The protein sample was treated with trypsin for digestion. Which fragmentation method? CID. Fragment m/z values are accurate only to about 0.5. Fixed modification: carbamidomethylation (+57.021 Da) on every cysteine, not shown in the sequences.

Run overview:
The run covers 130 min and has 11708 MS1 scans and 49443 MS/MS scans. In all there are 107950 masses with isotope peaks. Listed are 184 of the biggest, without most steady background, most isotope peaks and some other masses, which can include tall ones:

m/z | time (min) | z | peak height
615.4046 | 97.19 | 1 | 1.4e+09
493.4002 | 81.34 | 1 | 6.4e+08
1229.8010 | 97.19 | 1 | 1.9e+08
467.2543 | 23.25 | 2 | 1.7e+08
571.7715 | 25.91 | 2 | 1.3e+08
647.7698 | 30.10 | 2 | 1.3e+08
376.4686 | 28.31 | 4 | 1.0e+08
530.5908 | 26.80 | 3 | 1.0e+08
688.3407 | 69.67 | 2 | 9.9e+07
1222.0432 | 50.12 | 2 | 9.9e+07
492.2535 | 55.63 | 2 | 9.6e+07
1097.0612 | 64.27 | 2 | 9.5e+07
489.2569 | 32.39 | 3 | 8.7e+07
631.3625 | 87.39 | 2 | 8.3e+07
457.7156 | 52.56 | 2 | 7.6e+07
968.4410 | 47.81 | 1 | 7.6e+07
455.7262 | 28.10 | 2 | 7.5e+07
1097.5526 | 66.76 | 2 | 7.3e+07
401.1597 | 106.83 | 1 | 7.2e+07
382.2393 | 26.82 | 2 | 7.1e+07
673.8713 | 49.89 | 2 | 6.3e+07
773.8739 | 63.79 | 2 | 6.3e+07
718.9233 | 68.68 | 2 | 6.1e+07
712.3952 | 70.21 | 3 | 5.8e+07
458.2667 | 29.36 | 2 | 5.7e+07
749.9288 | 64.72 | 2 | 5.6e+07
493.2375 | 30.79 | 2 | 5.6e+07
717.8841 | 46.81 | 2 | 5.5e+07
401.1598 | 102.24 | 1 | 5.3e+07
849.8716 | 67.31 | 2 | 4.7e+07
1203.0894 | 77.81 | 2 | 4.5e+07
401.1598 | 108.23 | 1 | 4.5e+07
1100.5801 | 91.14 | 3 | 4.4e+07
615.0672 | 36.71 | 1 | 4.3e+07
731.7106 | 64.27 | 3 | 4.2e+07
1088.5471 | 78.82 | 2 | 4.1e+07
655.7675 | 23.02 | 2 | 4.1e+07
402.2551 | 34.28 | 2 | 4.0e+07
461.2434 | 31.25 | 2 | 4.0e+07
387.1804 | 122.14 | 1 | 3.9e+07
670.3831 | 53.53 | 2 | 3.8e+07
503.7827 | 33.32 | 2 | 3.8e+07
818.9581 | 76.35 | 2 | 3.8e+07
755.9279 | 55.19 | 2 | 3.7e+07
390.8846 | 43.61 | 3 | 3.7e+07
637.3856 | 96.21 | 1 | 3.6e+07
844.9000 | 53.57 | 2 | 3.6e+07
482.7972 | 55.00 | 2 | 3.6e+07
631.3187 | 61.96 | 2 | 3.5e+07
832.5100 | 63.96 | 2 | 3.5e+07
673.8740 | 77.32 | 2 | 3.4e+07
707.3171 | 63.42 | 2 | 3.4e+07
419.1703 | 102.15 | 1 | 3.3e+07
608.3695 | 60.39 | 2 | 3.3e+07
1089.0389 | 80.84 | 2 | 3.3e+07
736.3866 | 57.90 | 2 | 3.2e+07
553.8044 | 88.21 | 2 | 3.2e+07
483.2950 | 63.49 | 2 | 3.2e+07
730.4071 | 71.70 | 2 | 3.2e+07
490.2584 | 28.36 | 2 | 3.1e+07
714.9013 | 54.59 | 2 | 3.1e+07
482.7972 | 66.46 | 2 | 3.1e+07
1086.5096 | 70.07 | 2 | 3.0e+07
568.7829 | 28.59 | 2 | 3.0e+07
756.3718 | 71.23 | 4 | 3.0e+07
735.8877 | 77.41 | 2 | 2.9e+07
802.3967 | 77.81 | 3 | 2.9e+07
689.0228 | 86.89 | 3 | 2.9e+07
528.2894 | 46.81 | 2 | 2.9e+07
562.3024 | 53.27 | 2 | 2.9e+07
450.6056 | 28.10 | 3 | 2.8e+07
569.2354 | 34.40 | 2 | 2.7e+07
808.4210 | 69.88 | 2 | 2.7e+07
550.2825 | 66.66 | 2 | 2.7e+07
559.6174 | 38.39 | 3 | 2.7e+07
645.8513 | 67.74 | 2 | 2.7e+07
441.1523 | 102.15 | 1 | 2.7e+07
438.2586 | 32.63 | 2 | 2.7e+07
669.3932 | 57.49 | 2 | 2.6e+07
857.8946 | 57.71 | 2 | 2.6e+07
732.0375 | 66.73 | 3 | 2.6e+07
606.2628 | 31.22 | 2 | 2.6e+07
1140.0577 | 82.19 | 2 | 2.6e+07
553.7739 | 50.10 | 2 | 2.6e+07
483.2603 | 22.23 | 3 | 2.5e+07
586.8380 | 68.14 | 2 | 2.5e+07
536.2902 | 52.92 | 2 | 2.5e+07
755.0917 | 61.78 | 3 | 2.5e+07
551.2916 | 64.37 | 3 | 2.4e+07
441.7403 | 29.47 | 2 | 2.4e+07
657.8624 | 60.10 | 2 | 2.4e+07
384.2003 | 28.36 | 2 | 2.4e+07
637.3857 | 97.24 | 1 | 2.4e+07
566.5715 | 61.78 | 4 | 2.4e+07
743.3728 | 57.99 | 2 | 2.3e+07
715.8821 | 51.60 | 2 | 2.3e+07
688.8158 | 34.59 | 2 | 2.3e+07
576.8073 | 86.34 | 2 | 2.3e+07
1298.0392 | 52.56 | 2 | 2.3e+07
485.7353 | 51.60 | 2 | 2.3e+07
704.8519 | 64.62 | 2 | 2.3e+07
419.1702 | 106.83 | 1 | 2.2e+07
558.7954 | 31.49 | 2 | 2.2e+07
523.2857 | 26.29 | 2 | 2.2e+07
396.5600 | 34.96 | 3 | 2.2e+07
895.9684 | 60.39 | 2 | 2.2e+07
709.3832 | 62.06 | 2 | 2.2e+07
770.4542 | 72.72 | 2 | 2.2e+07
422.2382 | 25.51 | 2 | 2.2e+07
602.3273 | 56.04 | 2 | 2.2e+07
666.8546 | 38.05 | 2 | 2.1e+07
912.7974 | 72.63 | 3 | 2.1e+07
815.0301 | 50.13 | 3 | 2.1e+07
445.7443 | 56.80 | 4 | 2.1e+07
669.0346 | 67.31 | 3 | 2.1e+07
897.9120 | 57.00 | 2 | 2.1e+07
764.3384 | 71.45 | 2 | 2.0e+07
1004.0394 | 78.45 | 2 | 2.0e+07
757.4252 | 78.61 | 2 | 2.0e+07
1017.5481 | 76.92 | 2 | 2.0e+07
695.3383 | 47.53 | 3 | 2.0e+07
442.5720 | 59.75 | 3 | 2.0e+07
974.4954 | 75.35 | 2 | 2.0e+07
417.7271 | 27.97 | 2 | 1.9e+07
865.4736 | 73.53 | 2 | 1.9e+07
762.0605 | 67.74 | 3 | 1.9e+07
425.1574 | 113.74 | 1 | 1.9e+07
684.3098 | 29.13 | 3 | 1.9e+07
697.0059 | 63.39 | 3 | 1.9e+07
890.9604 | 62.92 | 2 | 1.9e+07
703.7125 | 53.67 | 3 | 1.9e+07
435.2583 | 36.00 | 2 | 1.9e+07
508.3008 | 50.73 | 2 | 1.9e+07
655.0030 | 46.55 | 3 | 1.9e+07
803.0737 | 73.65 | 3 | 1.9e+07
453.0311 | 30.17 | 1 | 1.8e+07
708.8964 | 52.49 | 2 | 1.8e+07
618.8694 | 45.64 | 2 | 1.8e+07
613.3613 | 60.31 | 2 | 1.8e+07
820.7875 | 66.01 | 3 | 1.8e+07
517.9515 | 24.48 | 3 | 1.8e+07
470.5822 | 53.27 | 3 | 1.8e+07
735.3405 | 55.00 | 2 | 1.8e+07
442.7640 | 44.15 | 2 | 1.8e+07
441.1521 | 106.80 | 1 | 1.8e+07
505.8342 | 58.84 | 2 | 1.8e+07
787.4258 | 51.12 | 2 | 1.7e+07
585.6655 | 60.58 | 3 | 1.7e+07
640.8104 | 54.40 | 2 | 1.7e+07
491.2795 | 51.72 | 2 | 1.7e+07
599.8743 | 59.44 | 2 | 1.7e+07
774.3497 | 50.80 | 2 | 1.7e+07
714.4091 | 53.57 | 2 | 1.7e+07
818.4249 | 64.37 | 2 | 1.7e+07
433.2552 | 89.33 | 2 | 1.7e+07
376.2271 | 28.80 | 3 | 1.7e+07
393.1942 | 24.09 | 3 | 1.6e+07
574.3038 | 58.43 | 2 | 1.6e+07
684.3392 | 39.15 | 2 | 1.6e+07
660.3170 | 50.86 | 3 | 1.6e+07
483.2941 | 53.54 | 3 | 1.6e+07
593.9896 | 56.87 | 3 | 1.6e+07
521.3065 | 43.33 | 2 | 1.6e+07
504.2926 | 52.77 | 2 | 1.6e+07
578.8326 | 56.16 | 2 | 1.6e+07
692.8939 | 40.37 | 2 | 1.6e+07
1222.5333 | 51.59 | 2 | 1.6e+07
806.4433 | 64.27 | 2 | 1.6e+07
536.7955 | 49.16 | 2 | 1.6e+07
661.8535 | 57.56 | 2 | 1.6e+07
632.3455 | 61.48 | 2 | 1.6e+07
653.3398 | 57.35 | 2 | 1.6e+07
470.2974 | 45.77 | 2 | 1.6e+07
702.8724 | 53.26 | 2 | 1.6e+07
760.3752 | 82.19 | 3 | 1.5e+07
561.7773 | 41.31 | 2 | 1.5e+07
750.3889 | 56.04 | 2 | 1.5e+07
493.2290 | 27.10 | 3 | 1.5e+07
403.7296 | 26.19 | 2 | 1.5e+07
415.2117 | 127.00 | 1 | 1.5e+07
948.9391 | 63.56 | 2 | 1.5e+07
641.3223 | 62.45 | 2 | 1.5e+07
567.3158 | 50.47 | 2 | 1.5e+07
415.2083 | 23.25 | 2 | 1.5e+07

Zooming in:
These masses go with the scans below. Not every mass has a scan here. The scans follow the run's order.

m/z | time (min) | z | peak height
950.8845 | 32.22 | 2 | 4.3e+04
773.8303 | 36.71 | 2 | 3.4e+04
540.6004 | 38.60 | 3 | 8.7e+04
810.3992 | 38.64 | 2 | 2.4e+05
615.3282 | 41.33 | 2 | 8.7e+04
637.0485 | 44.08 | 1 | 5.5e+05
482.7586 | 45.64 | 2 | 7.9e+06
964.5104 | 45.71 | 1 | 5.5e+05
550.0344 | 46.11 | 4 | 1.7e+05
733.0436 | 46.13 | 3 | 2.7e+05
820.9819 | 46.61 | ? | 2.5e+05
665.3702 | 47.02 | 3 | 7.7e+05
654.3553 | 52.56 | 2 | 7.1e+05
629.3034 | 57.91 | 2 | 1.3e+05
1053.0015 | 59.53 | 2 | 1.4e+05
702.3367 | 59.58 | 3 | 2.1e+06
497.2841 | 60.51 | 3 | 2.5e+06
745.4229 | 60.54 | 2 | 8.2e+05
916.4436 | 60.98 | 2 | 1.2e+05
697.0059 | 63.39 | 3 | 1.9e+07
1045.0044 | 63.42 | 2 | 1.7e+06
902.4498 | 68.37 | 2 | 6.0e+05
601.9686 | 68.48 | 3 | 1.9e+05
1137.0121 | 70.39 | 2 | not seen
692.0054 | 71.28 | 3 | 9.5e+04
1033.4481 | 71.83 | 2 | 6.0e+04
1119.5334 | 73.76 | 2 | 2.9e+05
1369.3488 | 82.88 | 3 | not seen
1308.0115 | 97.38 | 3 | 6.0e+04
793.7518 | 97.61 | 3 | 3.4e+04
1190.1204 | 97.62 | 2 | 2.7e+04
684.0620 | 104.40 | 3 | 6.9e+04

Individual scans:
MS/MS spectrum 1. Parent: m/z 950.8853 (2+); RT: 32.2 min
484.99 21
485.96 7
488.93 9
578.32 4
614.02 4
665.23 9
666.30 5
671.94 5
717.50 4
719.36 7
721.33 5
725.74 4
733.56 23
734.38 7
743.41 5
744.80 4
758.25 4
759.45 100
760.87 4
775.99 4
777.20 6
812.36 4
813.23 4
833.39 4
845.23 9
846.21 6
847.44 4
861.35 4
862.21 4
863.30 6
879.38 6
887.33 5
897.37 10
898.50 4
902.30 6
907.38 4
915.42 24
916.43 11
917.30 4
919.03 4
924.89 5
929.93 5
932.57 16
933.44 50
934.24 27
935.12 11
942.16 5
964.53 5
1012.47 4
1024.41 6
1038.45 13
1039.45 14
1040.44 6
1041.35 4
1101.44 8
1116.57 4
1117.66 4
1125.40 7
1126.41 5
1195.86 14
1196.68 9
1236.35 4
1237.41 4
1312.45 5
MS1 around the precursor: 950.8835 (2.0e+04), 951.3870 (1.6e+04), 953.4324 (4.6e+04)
Proposed sequence: NGTMGEDASPEFSSSNDR
Reliability: probable, 90%
Runners-up: none in contention
Assignments:
| m/z | ion |
|---|---|
| 578.32 | y5 |
| 665.23 | y6 |
| 812.36 | y7 |
| 1038.45 | y9 |
| 1125.40 | y10 |
| 863.30 | b9 |
| 1236.35 | b12 |
| 758.25 | b8-H2O |
| 759.45 | b8-NH3 |
| 845.23 | b9-H2O |
| 666.30 | y6 isotope |
| 1126.41 | y10 isotope |
| 1237.41 | b12 isotope |

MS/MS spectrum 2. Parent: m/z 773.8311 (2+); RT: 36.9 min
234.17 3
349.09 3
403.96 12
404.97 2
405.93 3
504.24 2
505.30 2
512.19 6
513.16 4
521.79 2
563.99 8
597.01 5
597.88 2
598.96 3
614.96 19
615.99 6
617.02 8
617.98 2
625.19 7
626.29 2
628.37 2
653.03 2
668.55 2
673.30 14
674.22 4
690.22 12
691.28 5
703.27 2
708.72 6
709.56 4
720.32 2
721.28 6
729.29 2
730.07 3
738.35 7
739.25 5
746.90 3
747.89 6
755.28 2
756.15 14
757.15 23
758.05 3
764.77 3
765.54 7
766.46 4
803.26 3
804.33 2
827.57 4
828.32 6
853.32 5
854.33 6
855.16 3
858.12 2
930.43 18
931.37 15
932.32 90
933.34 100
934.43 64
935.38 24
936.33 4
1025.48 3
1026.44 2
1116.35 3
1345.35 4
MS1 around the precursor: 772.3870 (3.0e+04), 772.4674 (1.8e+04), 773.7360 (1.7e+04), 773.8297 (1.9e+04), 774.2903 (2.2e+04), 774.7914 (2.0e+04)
Proposed sequence: CSNCGTELLYDSK
Reliability: probable, 90%
Runners-up: none in contention
Assignments:
| m/z | ion |
|---|---|
| 234.17 | y2 |
| 349.09 | y3 |
| 512.19 | y4 |
| 625.19 | y5 |
| 738.35 | y6 |
| 1025.48 | y9 |
| 720.32 | y6-H2O |
| 721.28 | y6-NH3 |
| 626.29 | y5 isotope |
| 1026.44 | y9 isotope |

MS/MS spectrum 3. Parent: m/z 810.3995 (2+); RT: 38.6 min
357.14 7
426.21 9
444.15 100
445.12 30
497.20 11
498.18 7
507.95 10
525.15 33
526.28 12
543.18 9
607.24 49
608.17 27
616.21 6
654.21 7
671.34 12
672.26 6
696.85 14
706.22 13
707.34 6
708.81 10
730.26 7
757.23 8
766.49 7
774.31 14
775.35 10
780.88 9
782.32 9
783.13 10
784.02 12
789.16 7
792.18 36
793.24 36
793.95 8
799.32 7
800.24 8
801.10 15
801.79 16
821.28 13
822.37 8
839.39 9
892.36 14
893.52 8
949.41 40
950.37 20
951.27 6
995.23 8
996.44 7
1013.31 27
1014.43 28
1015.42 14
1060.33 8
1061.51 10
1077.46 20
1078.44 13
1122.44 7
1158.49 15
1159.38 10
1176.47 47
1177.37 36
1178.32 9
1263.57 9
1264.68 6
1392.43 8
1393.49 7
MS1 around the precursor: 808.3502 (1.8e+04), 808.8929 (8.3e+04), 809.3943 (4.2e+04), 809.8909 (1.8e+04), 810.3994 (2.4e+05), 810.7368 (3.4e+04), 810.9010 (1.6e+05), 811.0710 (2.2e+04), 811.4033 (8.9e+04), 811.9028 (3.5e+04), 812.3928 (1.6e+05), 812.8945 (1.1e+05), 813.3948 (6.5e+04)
Proposed sequence: NIESVQGADVYPAEK
Reliability: secure, 99%
Runners-up: none in contention
Assignments:
| m/z | ion |
|---|---|
| 607.24 | y5 |
| 706.22 | y6 |
| 821.28 | y7 |
| 892.36 | y8 |
| 949.41 | y9 |
| 1077.46 | y10 |
| 1176.47 | y11 |
| 1263.57 | y12 |
| 696.85 | y13++ |
| 357.14 | b3 |
| 543.18 | b5 |
| 671.34 | b6 |
| 799.32 | b8 |
| 1013.31 | b10 |
| 525.15 | b5-H2O |
| 654.21 | b6-NH3 |
| 782.32 | b8-NH3 |
| 426.21 | b4-H2O or y4-H2O |
| 444.15 | y4 or b4 |
| 1158.49 | b11-H2O or y11-H2O |
| 526.28 | b5-H2O isotope |
| 672.26 | b6 isotope |
| 707.34 | y6 isotope |
| 822.37 | y7 isotope |
| 893.52 | y8 isotope |
| 950.37 | y9 isotope |
| 1078.44 | y10 isotope |
| 1177.37 | y11 isotope |
| 1264.68 | y12 isotope |

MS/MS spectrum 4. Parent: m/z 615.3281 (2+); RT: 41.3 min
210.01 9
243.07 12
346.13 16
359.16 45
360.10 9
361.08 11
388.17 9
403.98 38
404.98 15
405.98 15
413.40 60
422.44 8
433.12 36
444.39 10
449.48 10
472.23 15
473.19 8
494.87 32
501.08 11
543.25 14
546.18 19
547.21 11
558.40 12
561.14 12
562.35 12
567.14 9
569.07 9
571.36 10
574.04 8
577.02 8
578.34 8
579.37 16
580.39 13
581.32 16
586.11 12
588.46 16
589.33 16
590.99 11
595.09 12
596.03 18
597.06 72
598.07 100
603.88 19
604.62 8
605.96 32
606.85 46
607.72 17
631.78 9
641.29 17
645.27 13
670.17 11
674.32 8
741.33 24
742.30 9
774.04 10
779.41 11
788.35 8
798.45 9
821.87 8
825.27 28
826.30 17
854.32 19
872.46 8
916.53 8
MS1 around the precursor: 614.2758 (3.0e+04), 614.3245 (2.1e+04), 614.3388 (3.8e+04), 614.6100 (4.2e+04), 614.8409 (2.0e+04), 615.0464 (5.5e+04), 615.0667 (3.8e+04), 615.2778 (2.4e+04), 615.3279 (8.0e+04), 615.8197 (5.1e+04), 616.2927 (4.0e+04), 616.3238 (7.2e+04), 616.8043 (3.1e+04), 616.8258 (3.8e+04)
Proposed sequence: ELVNEVISGNR
Reliability: favoured, 80%
Runners-up: none in contention
Assignments:
| m/z | ion |
|---|---|
| 346.13 | y3 |
| 433.12 | y4 |
| 546.18 | y5 |
| 645.27 | y6 |
| 243.07 | b2 |
| 567.14 | b5-H2O |
| 779.41 | b7-H2O |
| 605.96 | precursor-H2O++ |

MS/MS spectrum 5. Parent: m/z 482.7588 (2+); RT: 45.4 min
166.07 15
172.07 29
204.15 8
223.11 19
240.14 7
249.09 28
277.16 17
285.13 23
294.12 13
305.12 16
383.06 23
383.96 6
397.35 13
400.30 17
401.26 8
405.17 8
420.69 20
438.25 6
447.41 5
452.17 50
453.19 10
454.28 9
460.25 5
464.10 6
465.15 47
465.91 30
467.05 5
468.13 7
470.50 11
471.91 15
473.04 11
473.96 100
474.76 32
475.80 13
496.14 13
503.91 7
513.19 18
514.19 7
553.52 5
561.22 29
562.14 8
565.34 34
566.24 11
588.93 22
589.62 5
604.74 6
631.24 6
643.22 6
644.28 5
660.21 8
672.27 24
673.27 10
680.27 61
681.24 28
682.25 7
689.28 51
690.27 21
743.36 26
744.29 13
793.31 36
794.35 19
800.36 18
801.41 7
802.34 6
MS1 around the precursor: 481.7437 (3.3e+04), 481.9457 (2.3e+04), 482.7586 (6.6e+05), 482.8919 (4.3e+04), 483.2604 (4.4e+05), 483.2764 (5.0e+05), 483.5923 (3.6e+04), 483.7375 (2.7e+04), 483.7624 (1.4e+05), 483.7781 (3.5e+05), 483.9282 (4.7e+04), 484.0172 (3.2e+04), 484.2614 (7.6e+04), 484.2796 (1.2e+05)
Proposed sequence: GNLDIFTGK
Reliability: secure, 99%
Runners-up: none in contention
Assignments:
| m/z | ion |
|---|---|
| 204.15 | y2 |
| 305.12 | y3 |
| 452.17 | y4 |
| 565.34 | y5 |
| 680.27 | y6 |
| 793.31 | y7 |
| 397.35 | y7++ |
| 172.07 | b2 |
| 285.13 | b3 |
| 513.19 | b5 |
| 660.21 | b6 |
| 383.06 | b4-NH3 |
| 496.14 | b5-NH3 |
| 643.22 | b6-NH3 |
| 743.36 | b7-H2O |
| 800.36 | b8-H2O |
| 473.96 | precursor-H2O++ |
| 383.96 | b4-NH3 isotope |
| 453.19 | y4 isotope |
| 514.19 | b5 isotope |
| 566.24 | y5 isotope |
| 681.24 | y6 isotope |
| 794.35 | y7 isotope |

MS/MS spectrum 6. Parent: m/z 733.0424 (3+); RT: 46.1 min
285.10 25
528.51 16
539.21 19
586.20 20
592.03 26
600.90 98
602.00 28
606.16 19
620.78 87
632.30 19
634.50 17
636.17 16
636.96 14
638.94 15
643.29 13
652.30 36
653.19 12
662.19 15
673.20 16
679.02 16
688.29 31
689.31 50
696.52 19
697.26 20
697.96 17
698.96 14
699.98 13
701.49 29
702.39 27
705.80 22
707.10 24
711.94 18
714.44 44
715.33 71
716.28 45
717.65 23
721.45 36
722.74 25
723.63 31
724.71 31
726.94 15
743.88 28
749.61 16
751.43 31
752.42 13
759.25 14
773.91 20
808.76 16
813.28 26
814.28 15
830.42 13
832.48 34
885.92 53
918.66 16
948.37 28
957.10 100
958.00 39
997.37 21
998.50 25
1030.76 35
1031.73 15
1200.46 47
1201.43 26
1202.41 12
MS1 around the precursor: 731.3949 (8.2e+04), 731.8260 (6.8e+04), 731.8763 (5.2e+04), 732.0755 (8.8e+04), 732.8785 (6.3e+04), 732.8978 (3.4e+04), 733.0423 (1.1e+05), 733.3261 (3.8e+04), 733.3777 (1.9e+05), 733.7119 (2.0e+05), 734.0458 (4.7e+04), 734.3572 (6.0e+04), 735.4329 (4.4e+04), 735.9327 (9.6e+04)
Proposed sequence: HFTEAINLAPTNHVLYSNR
Reliability: secure, 99%
Runners-up: none in contention
Assignments:
| m/z | ion |
|---|---|
| 539.21 | y4 |
| 652.30 | y5 |
| 751.43 | y6 |
| 1200.46 | y10 |
| 600.90 | y10++ |
| 636.17 | y11++ |
| 957.10 | y17++ |
| 1030.76 | y18++ |
| 285.10 | b2 |
| 586.20 | b5 |
| 813.28 | b7 |
| 997.37 | b9 |
| 723.63 | b13++ |
| 830.42 | b15++ |
| 653.19 | y5 isotope |
| 752.42 | y6 isotope |
| 814.28 | b7 isotope |
| 1201.43 | y10 isotope |

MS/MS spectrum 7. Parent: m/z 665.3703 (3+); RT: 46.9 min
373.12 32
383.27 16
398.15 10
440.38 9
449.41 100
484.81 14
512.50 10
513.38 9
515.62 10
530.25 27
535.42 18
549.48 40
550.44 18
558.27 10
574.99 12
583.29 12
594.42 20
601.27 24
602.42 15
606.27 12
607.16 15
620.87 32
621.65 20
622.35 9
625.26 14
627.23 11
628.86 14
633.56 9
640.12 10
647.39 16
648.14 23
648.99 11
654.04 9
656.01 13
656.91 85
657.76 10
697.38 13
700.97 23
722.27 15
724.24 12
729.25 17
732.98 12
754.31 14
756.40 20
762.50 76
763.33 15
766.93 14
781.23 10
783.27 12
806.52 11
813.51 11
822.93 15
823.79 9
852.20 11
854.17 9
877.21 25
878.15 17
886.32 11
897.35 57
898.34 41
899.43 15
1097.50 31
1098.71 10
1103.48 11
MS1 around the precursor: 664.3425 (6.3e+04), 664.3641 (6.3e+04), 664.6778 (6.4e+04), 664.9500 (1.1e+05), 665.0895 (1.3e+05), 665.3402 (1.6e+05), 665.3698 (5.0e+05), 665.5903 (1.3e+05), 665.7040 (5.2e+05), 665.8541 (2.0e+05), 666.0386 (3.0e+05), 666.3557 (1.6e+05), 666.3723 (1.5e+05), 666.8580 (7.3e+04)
Proposed sequence: KIGVIGWGSQAPAQAQNLR
Reliability: secure, 99%
Runners-up: none in contention
Assignments:
| m/z | ion |
|---|---|
| 530.25 | y4 |
| 601.27 | y5 |
| 729.25 | y6 |
| 897.35 | y8 |
| 484.81 | y9++ |
| 620.87 | y12++ |
| 398.15 | b4 |
| 754.31 | b7 |
| 1097.50 | b11 |
| 549.48 | b11++ |
| 697.38 | b14++ |
| 732.98 | b15++ |
| 783.27 | y7-NH3 |
| 449.41 | b9++ or y8++ |
| 898.34 | y8 isotope |

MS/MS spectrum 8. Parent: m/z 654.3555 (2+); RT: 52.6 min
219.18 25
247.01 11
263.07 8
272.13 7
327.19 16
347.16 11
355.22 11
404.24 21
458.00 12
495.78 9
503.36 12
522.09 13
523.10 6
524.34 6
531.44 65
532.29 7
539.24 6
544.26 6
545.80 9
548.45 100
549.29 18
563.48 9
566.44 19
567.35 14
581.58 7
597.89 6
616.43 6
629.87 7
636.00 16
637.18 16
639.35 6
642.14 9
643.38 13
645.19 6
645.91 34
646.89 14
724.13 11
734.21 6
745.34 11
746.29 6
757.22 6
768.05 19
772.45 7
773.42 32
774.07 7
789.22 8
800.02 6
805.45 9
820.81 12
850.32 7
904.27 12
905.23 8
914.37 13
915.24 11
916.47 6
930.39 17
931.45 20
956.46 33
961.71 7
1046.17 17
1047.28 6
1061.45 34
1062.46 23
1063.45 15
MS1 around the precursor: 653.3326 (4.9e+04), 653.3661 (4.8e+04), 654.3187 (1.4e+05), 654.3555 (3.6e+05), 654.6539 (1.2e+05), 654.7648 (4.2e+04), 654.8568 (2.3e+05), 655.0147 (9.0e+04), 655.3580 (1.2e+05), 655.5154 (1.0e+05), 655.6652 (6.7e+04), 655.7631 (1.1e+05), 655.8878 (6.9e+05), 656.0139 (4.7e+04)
Proposed sequence: FVMGQELVGTVK
Reliability: secure, 99%
Runners-up: none in contention
Assignments:
| m/z | ion |
|---|---|
| 347.16 | y3 |
| 404.24 | y4 |
| 503.36 | y5 |
| 616.43 | y6 |
| 745.34 | y7 |
| 930.39 | y9 |
| 1061.45 | y10 |
| 531.44 | y10++ |
| 247.01 | b2 |
| 904.27 | b8 |
| 219.18 | a2 |
| 746.29 | y7 isotope |
| 905.23 | b8 isotope |

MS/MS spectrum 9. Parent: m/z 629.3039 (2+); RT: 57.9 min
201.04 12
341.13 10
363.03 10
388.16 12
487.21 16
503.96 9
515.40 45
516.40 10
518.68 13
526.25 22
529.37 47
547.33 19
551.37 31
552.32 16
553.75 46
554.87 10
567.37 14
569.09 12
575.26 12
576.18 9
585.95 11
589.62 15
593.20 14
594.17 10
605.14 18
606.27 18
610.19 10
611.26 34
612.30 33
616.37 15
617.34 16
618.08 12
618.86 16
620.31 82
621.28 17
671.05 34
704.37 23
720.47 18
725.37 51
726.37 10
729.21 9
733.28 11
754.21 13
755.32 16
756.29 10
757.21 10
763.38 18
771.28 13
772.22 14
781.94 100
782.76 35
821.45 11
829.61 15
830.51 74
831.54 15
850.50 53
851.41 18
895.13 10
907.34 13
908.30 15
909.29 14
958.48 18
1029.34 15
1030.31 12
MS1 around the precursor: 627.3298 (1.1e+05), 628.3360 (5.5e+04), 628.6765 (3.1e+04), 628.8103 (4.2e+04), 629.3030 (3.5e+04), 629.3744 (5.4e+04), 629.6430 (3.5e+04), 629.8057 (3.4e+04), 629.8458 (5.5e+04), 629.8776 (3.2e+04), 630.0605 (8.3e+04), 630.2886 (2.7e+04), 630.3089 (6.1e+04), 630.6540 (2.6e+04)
Proposed sequence: DIFQEVYESK
Reliability: probable, 90%
Runners-up: none in contention
Assignments:
| m/z | ion |
|---|---|
| 363.03 | y3 |
| 526.25 | y4 |
| 754.21 | y6 |
| 1029.34 | y8 |
| 515.40 | y8++ |
| 487.21 | b4-NH3 |
| 201.04 | a2 |
| 620.31 | precursor-H2O++ |
| 1030.31 | y8 isotope |

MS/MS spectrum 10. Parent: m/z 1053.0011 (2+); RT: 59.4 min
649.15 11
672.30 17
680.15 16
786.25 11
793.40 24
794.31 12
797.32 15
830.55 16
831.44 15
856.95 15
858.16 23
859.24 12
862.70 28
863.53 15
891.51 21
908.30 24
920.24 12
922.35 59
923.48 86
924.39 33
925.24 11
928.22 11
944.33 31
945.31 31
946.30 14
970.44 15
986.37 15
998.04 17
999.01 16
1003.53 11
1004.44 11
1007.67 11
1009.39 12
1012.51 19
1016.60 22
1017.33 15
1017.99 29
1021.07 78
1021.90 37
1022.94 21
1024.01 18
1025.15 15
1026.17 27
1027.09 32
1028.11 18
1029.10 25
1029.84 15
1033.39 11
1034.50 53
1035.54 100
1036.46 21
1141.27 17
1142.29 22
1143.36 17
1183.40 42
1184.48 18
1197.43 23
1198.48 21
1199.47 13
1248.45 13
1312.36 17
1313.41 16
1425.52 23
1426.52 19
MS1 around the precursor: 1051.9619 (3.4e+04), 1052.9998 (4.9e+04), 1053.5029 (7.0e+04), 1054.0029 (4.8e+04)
Proposed sequence: VCPSHVLDFQPGEAFM[Oxidation]VR
Reliability: probable, 85%
Runners-up: none in contention
Assignments:
| m/z | ion |
|---|---|
| 922.35 | y8 |
| 1197.43 | y10 |
| 1312.36 | y11 |
| 1425.52 | y12 |
| 923.48 | y16++ |
| 1003.53 | y17++ |
| 680.15 | b6 |
| 793.40 | b7 |
| 908.30 | b8 |
| 1183.40 | b10 |
| 1033.39 | y9-NH3 |
| 794.31 | b7 isotope |
| 1184.48 | b10 isotope |
| 1198.48 | y10 isotope |
| 1313.41 | y11 isotope |
| 1426.52 | y12 isotope |

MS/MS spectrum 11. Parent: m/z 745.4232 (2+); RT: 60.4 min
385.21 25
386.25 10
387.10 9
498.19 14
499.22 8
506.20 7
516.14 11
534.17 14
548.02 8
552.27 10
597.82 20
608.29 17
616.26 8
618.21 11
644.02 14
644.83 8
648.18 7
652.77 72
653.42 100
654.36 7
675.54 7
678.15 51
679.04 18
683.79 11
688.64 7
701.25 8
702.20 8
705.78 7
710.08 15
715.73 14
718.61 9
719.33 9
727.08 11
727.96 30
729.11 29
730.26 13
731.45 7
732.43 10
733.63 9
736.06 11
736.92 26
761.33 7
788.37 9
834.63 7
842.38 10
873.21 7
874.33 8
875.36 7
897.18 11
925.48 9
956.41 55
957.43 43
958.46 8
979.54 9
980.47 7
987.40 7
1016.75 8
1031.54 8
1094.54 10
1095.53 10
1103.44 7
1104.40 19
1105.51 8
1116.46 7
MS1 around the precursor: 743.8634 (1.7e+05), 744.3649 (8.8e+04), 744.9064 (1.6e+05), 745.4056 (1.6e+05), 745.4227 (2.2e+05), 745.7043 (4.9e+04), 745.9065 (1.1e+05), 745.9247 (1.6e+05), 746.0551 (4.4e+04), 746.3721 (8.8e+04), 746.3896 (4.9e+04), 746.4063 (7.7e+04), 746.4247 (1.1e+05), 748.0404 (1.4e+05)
Proposed sequence: ANPIDHLLLENLK
Reliability: secure, 99%
Runners-up: none in contention
Assignments:
| m/z | ion |
|---|---|
| 616.26 | y5 |
| 842.38 | y7 |
| 979.54 | y8 |
| 1094.54 | y9 |
| 548.02 | y9++ |
| 652.77 | y11++ |
| 710.08 | y12++ |
| 648.18 | b6 |
| 761.33 | b7 |
| 874.33 | b8 |
| 987.40 | b9 |
| 1116.46 | b10 |

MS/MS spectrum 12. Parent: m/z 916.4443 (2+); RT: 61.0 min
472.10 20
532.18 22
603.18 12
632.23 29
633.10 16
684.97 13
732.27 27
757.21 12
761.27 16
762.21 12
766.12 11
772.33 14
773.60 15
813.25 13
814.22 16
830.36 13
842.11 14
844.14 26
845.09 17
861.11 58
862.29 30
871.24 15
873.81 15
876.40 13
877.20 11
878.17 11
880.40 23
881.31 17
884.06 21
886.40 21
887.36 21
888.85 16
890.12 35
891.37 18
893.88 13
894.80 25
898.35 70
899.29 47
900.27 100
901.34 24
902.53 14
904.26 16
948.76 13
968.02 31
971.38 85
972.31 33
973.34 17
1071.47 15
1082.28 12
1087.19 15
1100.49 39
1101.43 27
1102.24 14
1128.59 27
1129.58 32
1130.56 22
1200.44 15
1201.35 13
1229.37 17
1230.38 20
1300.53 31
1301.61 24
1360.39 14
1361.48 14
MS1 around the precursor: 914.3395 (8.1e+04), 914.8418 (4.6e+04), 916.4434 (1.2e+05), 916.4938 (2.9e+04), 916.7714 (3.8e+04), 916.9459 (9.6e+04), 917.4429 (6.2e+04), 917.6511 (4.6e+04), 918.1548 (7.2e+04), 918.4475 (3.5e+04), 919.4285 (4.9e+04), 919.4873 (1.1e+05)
Proposed sequence: GVEFVAEEPLECPLDK
Reliability: secure, 99%
Runners-up: none in contention
Assignments:
| m/z | ion |
|---|---|
| 472.10 | y4 |
| 632.23 | y5 |
| 761.27 | y6 |
| 971.38 | y8 |
| 1100.49 | y9 |
| 1229.37 | y10 |
| 1300.53 | y11 |
| 532.18 | b5 |
| 603.18 | b6 |
| 732.27 | b7 |
| 1071.47 | b10 |
| 1200.44 | b11 |
| 633.10 | y5 isotope |
| 972.31 | y8 isotope |
| 1101.43 | y9 isotope |
| 1201.35 | b11 isotope |
| 1301.61 | y11 isotope |

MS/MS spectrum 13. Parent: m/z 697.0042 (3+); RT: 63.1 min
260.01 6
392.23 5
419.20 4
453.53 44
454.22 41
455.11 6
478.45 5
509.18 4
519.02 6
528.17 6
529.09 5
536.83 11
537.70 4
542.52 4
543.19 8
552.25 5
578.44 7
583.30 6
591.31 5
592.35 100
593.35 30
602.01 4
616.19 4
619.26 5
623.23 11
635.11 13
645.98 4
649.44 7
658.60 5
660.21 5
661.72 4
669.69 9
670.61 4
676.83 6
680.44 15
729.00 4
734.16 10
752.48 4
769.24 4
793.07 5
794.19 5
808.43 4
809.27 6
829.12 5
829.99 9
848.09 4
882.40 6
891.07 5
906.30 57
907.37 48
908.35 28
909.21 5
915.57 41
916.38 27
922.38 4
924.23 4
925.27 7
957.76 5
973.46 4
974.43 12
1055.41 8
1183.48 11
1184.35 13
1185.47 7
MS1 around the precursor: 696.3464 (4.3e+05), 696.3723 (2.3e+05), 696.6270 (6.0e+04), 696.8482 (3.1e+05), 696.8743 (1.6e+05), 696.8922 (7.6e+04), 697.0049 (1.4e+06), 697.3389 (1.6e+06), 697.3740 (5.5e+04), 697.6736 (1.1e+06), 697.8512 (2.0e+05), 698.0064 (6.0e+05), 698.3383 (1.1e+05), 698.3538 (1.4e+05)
Against scan 10, the neutral mass is about 16.00 Da lighter. The peaks in common include scan 10's b6 and b10. Shifted by that mass, divided by the ion's charge: scan 10's y8 to 906.30, y16++ to 915.57.
Proposed sequence: VCPSHVLDFQPGEAFMVR
Reliability: secure, 99%
Runners-up: none in contention
Assignments:
| m/z | ion |
|---|---|
| 552.25 | y4 |
| 623.23 | y5 |
| 809.27 | y7 |
| 906.30 | y8 |
| 453.53 | y8++ |
| 591.31 | y10++ |
| 915.57 | y16++ |
| 260.01 | b2 |
| 680.44 | b6 |
| 1055.41 | b9 |
| 528.17 | b9++ |
| 1183.48 | b10 |
| 592.35 | b10++ |
| 669.69 | b12++ |
| 769.24 | b14++ |
| 734.16 | b13++ or y6-H2O |

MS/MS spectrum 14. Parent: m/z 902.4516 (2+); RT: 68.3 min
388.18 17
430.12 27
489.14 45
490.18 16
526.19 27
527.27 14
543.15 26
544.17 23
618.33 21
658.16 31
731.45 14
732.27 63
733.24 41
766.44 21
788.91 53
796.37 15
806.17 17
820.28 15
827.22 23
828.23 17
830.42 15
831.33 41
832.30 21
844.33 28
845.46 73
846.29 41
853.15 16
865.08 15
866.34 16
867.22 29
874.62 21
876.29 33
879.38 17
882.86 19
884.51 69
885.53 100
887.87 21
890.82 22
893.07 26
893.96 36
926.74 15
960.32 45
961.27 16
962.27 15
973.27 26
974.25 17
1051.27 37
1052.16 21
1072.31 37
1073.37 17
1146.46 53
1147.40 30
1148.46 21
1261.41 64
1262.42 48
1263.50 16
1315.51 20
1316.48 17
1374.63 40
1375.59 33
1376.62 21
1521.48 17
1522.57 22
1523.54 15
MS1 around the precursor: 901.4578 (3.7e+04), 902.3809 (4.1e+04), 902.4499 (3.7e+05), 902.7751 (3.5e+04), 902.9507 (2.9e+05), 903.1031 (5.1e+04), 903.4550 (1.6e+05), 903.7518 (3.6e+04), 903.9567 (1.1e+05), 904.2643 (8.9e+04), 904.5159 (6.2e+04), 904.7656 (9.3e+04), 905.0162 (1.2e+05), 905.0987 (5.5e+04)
Proposed sequence: NPAFLDWEVNETLQK
Reliability: secure, 99%
Runners-up: none in contention
Assignments:
| m/z | ion |
|---|---|
| 388.18 | y3 |
| 489.14 | y4 |
| 618.33 | y5 |
| 732.27 | y6 |
| 831.33 | y7 |
| 960.32 | y8 |
| 1146.46 | y9 |
| 1261.41 | y10 |
| 1374.63 | y11 |
| 845.46 | y14++ |
| 430.12 | b4 |
| 543.15 | b5 |
| 658.16 | b6 |
| 844.33 | b7 |
| 973.27 | b8 |
| 1072.31 | b9 |
| 1315.51 | b11 |
| 526.19 | b5-NH3 |
| 827.22 | b7-NH3 |
| 490.18 | y4 isotope |
| 832.30 | y7 isotope |
| 961.27 | y8 isotope |
| 974.25 | b8 isotope |
| 1073.37 | b9 isotope |
| 1147.40 | y9 isotope |
| 1262.42 | y10 isotope |
| 1316.48 | b11 isotope |
| 1375.59 | y11 isotope |

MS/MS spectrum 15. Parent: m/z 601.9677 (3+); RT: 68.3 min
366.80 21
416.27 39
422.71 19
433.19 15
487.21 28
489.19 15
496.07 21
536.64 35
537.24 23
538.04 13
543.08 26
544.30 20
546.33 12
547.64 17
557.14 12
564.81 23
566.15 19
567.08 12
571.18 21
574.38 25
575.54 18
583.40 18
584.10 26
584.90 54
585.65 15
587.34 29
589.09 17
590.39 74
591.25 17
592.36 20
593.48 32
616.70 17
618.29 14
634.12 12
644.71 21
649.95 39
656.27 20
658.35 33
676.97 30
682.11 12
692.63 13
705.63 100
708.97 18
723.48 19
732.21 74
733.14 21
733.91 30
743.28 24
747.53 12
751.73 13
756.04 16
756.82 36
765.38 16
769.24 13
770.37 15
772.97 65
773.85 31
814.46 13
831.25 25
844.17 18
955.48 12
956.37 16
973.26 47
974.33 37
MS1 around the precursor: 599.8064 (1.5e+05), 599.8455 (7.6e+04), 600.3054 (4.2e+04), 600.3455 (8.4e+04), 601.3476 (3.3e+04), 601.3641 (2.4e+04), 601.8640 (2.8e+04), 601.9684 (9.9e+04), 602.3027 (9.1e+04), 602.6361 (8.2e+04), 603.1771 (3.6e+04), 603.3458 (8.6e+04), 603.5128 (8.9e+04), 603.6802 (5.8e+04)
Same neutral mass as scan 14, in a different charge state and at about the same time. Recurring here: that scan's b5, b7, b8, y4, y5, y6 and y7.
Proposed sequence: NPAFLDWEVNETLQK
Reliability: secure, 99%
Runners-up: none in contention
Assignments:
| m/z | ion |
|---|---|
| 489.19 | y4 |
| 618.29 | y5 |
| 732.21 | y6 |
| 831.25 | y7 |
| 416.27 | y7++ |
| 543.08 | b5 |
| 844.17 | b7 |
| 422.71 | b7++ |
| 973.26 | b8 |
| 487.21 | b8++ |
| 536.64 | b9++ |
| 593.48 | b10++ |
| 708.97 | b12++ |
| 765.38 | b13++ |
| 584.90 | b10-H2O++ |
| 658.35 | b11++ or b6 |
| 733.14 | y6 isotope |

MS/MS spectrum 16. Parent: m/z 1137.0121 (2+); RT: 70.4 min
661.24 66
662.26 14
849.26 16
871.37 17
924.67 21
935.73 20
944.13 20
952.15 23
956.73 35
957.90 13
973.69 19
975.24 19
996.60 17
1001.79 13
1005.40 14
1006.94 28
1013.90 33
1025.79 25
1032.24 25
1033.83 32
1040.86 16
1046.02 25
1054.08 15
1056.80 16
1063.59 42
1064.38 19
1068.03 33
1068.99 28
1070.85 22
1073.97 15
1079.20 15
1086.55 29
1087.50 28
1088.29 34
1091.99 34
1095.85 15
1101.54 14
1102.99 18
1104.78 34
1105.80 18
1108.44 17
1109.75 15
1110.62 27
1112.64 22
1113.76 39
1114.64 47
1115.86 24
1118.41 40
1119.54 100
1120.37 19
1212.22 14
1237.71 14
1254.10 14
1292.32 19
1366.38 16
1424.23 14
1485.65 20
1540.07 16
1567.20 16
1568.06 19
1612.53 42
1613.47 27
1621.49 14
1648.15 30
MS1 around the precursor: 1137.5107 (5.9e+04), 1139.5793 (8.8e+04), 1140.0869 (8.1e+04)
Proposed sequence: unidentified

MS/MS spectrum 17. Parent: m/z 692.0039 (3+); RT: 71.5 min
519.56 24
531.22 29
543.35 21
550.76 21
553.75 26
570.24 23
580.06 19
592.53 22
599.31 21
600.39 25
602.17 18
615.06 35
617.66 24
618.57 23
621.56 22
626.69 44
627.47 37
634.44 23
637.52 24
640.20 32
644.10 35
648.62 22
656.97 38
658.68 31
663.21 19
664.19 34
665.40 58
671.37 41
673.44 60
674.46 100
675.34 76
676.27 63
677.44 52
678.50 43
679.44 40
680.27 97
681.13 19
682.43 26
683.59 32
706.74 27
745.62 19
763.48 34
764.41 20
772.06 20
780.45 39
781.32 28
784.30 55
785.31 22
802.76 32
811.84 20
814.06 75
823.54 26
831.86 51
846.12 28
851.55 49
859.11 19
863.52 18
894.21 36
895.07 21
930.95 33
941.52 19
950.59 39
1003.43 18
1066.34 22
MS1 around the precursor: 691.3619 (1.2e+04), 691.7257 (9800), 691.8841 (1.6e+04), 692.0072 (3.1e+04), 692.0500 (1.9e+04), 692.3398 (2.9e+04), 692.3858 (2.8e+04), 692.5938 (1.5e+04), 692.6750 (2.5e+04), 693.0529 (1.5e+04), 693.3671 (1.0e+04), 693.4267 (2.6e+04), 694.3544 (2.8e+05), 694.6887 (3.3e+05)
Proposed sequence: no confident match

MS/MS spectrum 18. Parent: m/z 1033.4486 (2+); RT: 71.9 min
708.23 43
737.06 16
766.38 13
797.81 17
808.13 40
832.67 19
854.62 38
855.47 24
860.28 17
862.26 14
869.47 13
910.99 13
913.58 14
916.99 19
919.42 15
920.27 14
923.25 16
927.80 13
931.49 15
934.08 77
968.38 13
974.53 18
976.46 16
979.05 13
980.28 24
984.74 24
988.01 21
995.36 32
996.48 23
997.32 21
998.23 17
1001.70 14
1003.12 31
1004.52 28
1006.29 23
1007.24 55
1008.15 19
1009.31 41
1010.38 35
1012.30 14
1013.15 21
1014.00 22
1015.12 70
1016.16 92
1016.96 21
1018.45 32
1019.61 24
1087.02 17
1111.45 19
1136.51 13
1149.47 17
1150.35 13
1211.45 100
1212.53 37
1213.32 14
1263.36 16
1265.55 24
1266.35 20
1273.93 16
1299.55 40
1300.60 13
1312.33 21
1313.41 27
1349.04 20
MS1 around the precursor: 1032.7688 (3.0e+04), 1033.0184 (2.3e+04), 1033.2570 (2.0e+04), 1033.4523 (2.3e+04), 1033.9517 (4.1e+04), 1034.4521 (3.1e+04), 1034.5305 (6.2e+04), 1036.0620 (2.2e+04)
Proposed sequence: GGSFQNYYMYFGGTNFGR
Reliability: probable, 90%
Runners-up: none in contention
Assignments:
| m/z | ion |
|---|---|
| 708.23 | y7 |
| 1018.45 | y9 |
| 1149.47 | y10 |
| 976.46 | y16++ |
| 1211.45 | b10 |
| 1019.61 | y9 isotope |
| 1150.35 | y10 isotope |
| 1212.53 | b10 isotope |

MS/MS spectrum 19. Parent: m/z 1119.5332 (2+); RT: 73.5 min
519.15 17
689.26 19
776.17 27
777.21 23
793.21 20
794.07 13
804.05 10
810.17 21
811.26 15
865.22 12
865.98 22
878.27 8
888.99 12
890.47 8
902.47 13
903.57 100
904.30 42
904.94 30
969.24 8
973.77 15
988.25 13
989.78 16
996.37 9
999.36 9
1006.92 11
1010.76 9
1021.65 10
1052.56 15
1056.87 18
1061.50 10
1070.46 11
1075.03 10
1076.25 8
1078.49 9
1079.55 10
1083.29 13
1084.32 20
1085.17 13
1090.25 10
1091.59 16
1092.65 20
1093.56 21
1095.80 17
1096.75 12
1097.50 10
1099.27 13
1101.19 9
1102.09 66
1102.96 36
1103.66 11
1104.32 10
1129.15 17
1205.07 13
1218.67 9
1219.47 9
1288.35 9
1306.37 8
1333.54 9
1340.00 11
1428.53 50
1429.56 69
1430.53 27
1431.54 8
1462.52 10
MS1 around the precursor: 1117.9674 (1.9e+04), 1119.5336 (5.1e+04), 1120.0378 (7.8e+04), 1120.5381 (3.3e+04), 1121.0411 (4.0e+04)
Proposed sequence: FQEYNQPLDDVLSGLGEGEK
Reliability: probable, 90%
Runners-up: none in contention
Assignments:
| m/z | ion |
|---|---|
| 519.15 | y5 |
| 689.26 | y7 |
| 776.17 | y8 |
| 988.25 | y10 |
| 1428.53 | y14 |
| 810.17 | b6 |
| 1462.52 | b12 |
| 793.21 | b6-NH3 |
| 794.07 | b6-NH3 isotope |

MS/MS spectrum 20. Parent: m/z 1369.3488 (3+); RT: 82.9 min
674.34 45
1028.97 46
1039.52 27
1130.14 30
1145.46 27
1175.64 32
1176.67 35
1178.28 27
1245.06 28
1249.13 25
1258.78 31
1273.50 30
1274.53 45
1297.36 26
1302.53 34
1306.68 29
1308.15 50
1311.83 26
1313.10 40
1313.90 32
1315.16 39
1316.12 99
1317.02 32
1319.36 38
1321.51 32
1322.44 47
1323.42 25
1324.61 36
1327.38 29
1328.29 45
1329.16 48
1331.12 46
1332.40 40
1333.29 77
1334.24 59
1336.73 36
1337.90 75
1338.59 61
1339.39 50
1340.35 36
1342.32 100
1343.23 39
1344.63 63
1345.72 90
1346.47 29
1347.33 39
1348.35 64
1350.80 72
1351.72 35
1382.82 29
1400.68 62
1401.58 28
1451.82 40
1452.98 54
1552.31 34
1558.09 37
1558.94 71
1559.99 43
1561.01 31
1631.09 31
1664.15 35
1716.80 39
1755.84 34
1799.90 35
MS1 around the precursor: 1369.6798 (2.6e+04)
Proposed sequence: GPLQISWNYNYGPAGNDIKFDGLNAPETVANDPVIAFK
Reliability: uncertain, 60%
Runners-up: none in contention
Assignments:
| m/z | ion |
|---|---|
| 674.34 | y6 |
| 1400.68 | y13 |
| 1130.14 | y21++ |
| 1245.06 | y23++ |
| 1273.50 | y24++ |
| 1336.73 | b11 |
| 1716.80 | b32++ |
| 1382.82 | y13-H2O |
| 1145.46 | a10 |
| 1755.84 | y17 or y32++ |
| 1401.58 | y13 isotope |

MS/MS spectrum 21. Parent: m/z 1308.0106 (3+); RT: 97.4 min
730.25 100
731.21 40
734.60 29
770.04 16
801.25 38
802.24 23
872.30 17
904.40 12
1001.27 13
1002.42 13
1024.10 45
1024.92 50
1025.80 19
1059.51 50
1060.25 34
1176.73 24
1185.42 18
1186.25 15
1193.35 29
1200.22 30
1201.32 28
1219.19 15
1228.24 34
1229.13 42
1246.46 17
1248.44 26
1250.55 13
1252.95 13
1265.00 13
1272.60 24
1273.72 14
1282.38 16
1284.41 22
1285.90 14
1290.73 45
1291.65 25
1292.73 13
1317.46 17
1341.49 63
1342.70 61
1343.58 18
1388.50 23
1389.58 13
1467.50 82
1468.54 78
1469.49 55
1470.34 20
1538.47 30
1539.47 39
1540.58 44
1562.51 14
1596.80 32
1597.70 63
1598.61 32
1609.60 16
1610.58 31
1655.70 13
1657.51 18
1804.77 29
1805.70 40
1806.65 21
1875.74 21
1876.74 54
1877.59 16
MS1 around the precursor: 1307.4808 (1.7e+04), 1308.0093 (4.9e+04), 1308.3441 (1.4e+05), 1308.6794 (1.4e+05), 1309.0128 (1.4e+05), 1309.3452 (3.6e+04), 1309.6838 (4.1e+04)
Proposed sequence: ILSDWLQDTLGVSAASFAPAAVVAAPVAGAAEAAPEVEEK
Reliability: probable, 90%
Runners-up: none in contention
Assignments:
| m/z | ion |
|---|---|
| 730.25 | y6 |
| 801.25 | y7 |
| 872.30 | y8 |
| 1001.27 | y9 |
| 1200.22 | y12 |
| 1467.50 | y15 |
| 1538.47 | y16 |
| 770.04 | y16++ |
| 1609.60 | y17 |
| 904.40 | y19++ |
| 1024.10 | y22++ |
| 1059.51 | y23++ |
| 1176.73 | y25++ |
| 1290.73 | y28++ |
| 1597.70 | y34++ |
| 1185.42 | b10 |
| 1341.49 | b12 |
| 1657.51 | b16 |
| 1875.74 | b18 |
| 1228.24 | b25++ |
| 1596.80 | b34++ |
| 1219.19 | b25-H2O++ |
| 1804.77 | b17 or y37++ |
| 731.21 | y6 isotope |
| 802.24 | y7 isotope |
| 1186.25 | b10 isotope |
| 1201.32 | y12 isotope |
| 1468.54 | y15 isotope |

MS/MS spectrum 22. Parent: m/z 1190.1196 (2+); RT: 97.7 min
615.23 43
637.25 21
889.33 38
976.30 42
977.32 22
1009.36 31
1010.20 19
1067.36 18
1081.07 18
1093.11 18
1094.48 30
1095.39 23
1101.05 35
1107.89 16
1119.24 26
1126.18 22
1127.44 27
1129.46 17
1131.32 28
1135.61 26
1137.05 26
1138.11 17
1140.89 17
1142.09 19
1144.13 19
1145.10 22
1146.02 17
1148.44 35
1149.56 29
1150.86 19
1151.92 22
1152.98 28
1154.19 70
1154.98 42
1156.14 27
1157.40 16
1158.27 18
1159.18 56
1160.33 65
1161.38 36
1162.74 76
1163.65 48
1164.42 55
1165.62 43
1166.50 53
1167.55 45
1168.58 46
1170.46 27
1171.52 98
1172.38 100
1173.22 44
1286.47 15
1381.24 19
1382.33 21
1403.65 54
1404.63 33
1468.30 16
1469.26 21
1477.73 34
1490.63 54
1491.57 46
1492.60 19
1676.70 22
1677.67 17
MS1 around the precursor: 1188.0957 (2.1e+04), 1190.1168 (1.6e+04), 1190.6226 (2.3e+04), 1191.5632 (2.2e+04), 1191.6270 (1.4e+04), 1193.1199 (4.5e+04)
Proposed sequence: FVDPLMWSPIVGDVAYETLVK
Reliability: probable, 90%
Runners-up: none in contention
Assignments:
| m/z | ion |
|---|---|
| 1094.48 | y10 |
| 1403.65 | y13 |
| 1490.63 | y14 |
| 1676.70 | y15 |
| 1009.36 | y18++ |
| 889.33 | b7 |
| 976.30 | b8 |
| 977.32 | b8 isotope |
| 1095.39 | y10 isotope |
| 1404.63 | y13 isotope |
| 1491.57 | y14 isotope |
| 1677.67 | y15 isotope |

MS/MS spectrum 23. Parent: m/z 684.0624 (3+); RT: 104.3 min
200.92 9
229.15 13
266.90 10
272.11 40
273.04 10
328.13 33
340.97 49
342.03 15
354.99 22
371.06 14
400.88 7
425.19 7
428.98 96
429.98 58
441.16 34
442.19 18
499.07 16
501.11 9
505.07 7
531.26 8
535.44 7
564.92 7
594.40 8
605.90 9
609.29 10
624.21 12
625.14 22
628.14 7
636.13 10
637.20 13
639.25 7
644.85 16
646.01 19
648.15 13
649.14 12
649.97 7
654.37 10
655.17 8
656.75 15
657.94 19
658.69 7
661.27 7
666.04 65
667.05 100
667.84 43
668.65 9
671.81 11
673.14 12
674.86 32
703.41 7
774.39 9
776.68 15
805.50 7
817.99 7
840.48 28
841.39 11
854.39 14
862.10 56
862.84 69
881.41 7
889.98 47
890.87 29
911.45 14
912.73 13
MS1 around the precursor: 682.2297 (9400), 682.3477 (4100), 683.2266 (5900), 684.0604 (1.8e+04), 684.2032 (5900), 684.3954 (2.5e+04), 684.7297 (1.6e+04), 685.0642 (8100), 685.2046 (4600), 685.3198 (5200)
Proposed sequence: DLVPIVADLLINQFGAVPR
Reliability: secure, 99%
Runners-up: none in contention
Assignments:
| m/z | ion |
|---|---|
| 272.11 | y2 |
| 371.06 | y3 |
| 442.19 | y4 |
| 774.39 | y7 |
| 501.11 | y9++ |
| 671.81 | y12++ |
| 862.10 | y16++ |
| 911.45 | y17++ |
| 229.15 | b2 |
| 328.13 | b3 |
| 637.20 | b6 |
| 776.68 | b14++ |
| 840.48 | b16++ |
| 889.98 | b17++ |
| 609.29 | a6 |

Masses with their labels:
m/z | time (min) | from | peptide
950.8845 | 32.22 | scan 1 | NGTMGEDASPEFSSSNDR
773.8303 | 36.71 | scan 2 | CSNCGTELLYDSK
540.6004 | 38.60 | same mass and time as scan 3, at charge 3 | NIESVQGADVYPAEK
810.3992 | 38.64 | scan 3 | NIESVQGADVYPAEK
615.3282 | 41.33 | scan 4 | ELVNEVISGNR (uncertain)
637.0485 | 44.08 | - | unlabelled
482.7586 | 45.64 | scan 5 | GNLDIFTGK
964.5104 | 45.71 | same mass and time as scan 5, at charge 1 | GNLDIFTGK
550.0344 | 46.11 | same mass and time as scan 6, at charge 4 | HFTEAINLAPTNHVLYSNR
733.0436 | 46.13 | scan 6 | HFTEAINLAPTNHVLYSNR
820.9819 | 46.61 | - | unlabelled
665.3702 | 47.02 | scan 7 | KIGVIGWGSQAPAQAQNLR
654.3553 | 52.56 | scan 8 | FVMGQELVGTVK
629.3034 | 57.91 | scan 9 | DIFQEVYESK
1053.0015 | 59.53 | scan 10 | VCPSHVLDFQPGEAFM[Oxidation]VR
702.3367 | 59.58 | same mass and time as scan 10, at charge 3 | VCPSHVLDFQPGEAFM[Oxidation]VR
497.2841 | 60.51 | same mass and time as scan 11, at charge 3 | ANPIDHLLLENLK
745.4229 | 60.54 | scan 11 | ANPIDHLLLENLK
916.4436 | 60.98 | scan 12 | GVEFVAEEPLECPLDK
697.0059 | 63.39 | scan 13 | VCPSHVLDFQPGEAFMVR
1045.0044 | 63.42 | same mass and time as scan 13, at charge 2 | VCPSHVLDFQPGEAFMVR
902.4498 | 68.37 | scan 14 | NPAFLDWEVNETLQK
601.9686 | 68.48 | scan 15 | NPAFLDWEVNETLQK
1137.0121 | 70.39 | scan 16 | unlabelled
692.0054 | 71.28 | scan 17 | unlabelled
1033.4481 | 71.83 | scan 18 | GGSFQNYYMYFGGTNFGR
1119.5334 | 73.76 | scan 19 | FQEYNQPLDDVLSGLGEGEK
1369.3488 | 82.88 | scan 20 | GPLQISWNYNYGPAGNDIKFDGLNAPETVANDPVIAFK (uncertain)
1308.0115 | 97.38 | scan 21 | ILSDWLQDTLGVSAASFAPAAVVAAPVAGAAEAAPEVEEK
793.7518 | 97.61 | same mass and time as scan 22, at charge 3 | FVDPLMWSPIVGDVAYETLVK
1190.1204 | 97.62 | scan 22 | FVDPLMWSPIVGDVAYETLVK
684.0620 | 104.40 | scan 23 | DLVPIVADLLINQFGAVPR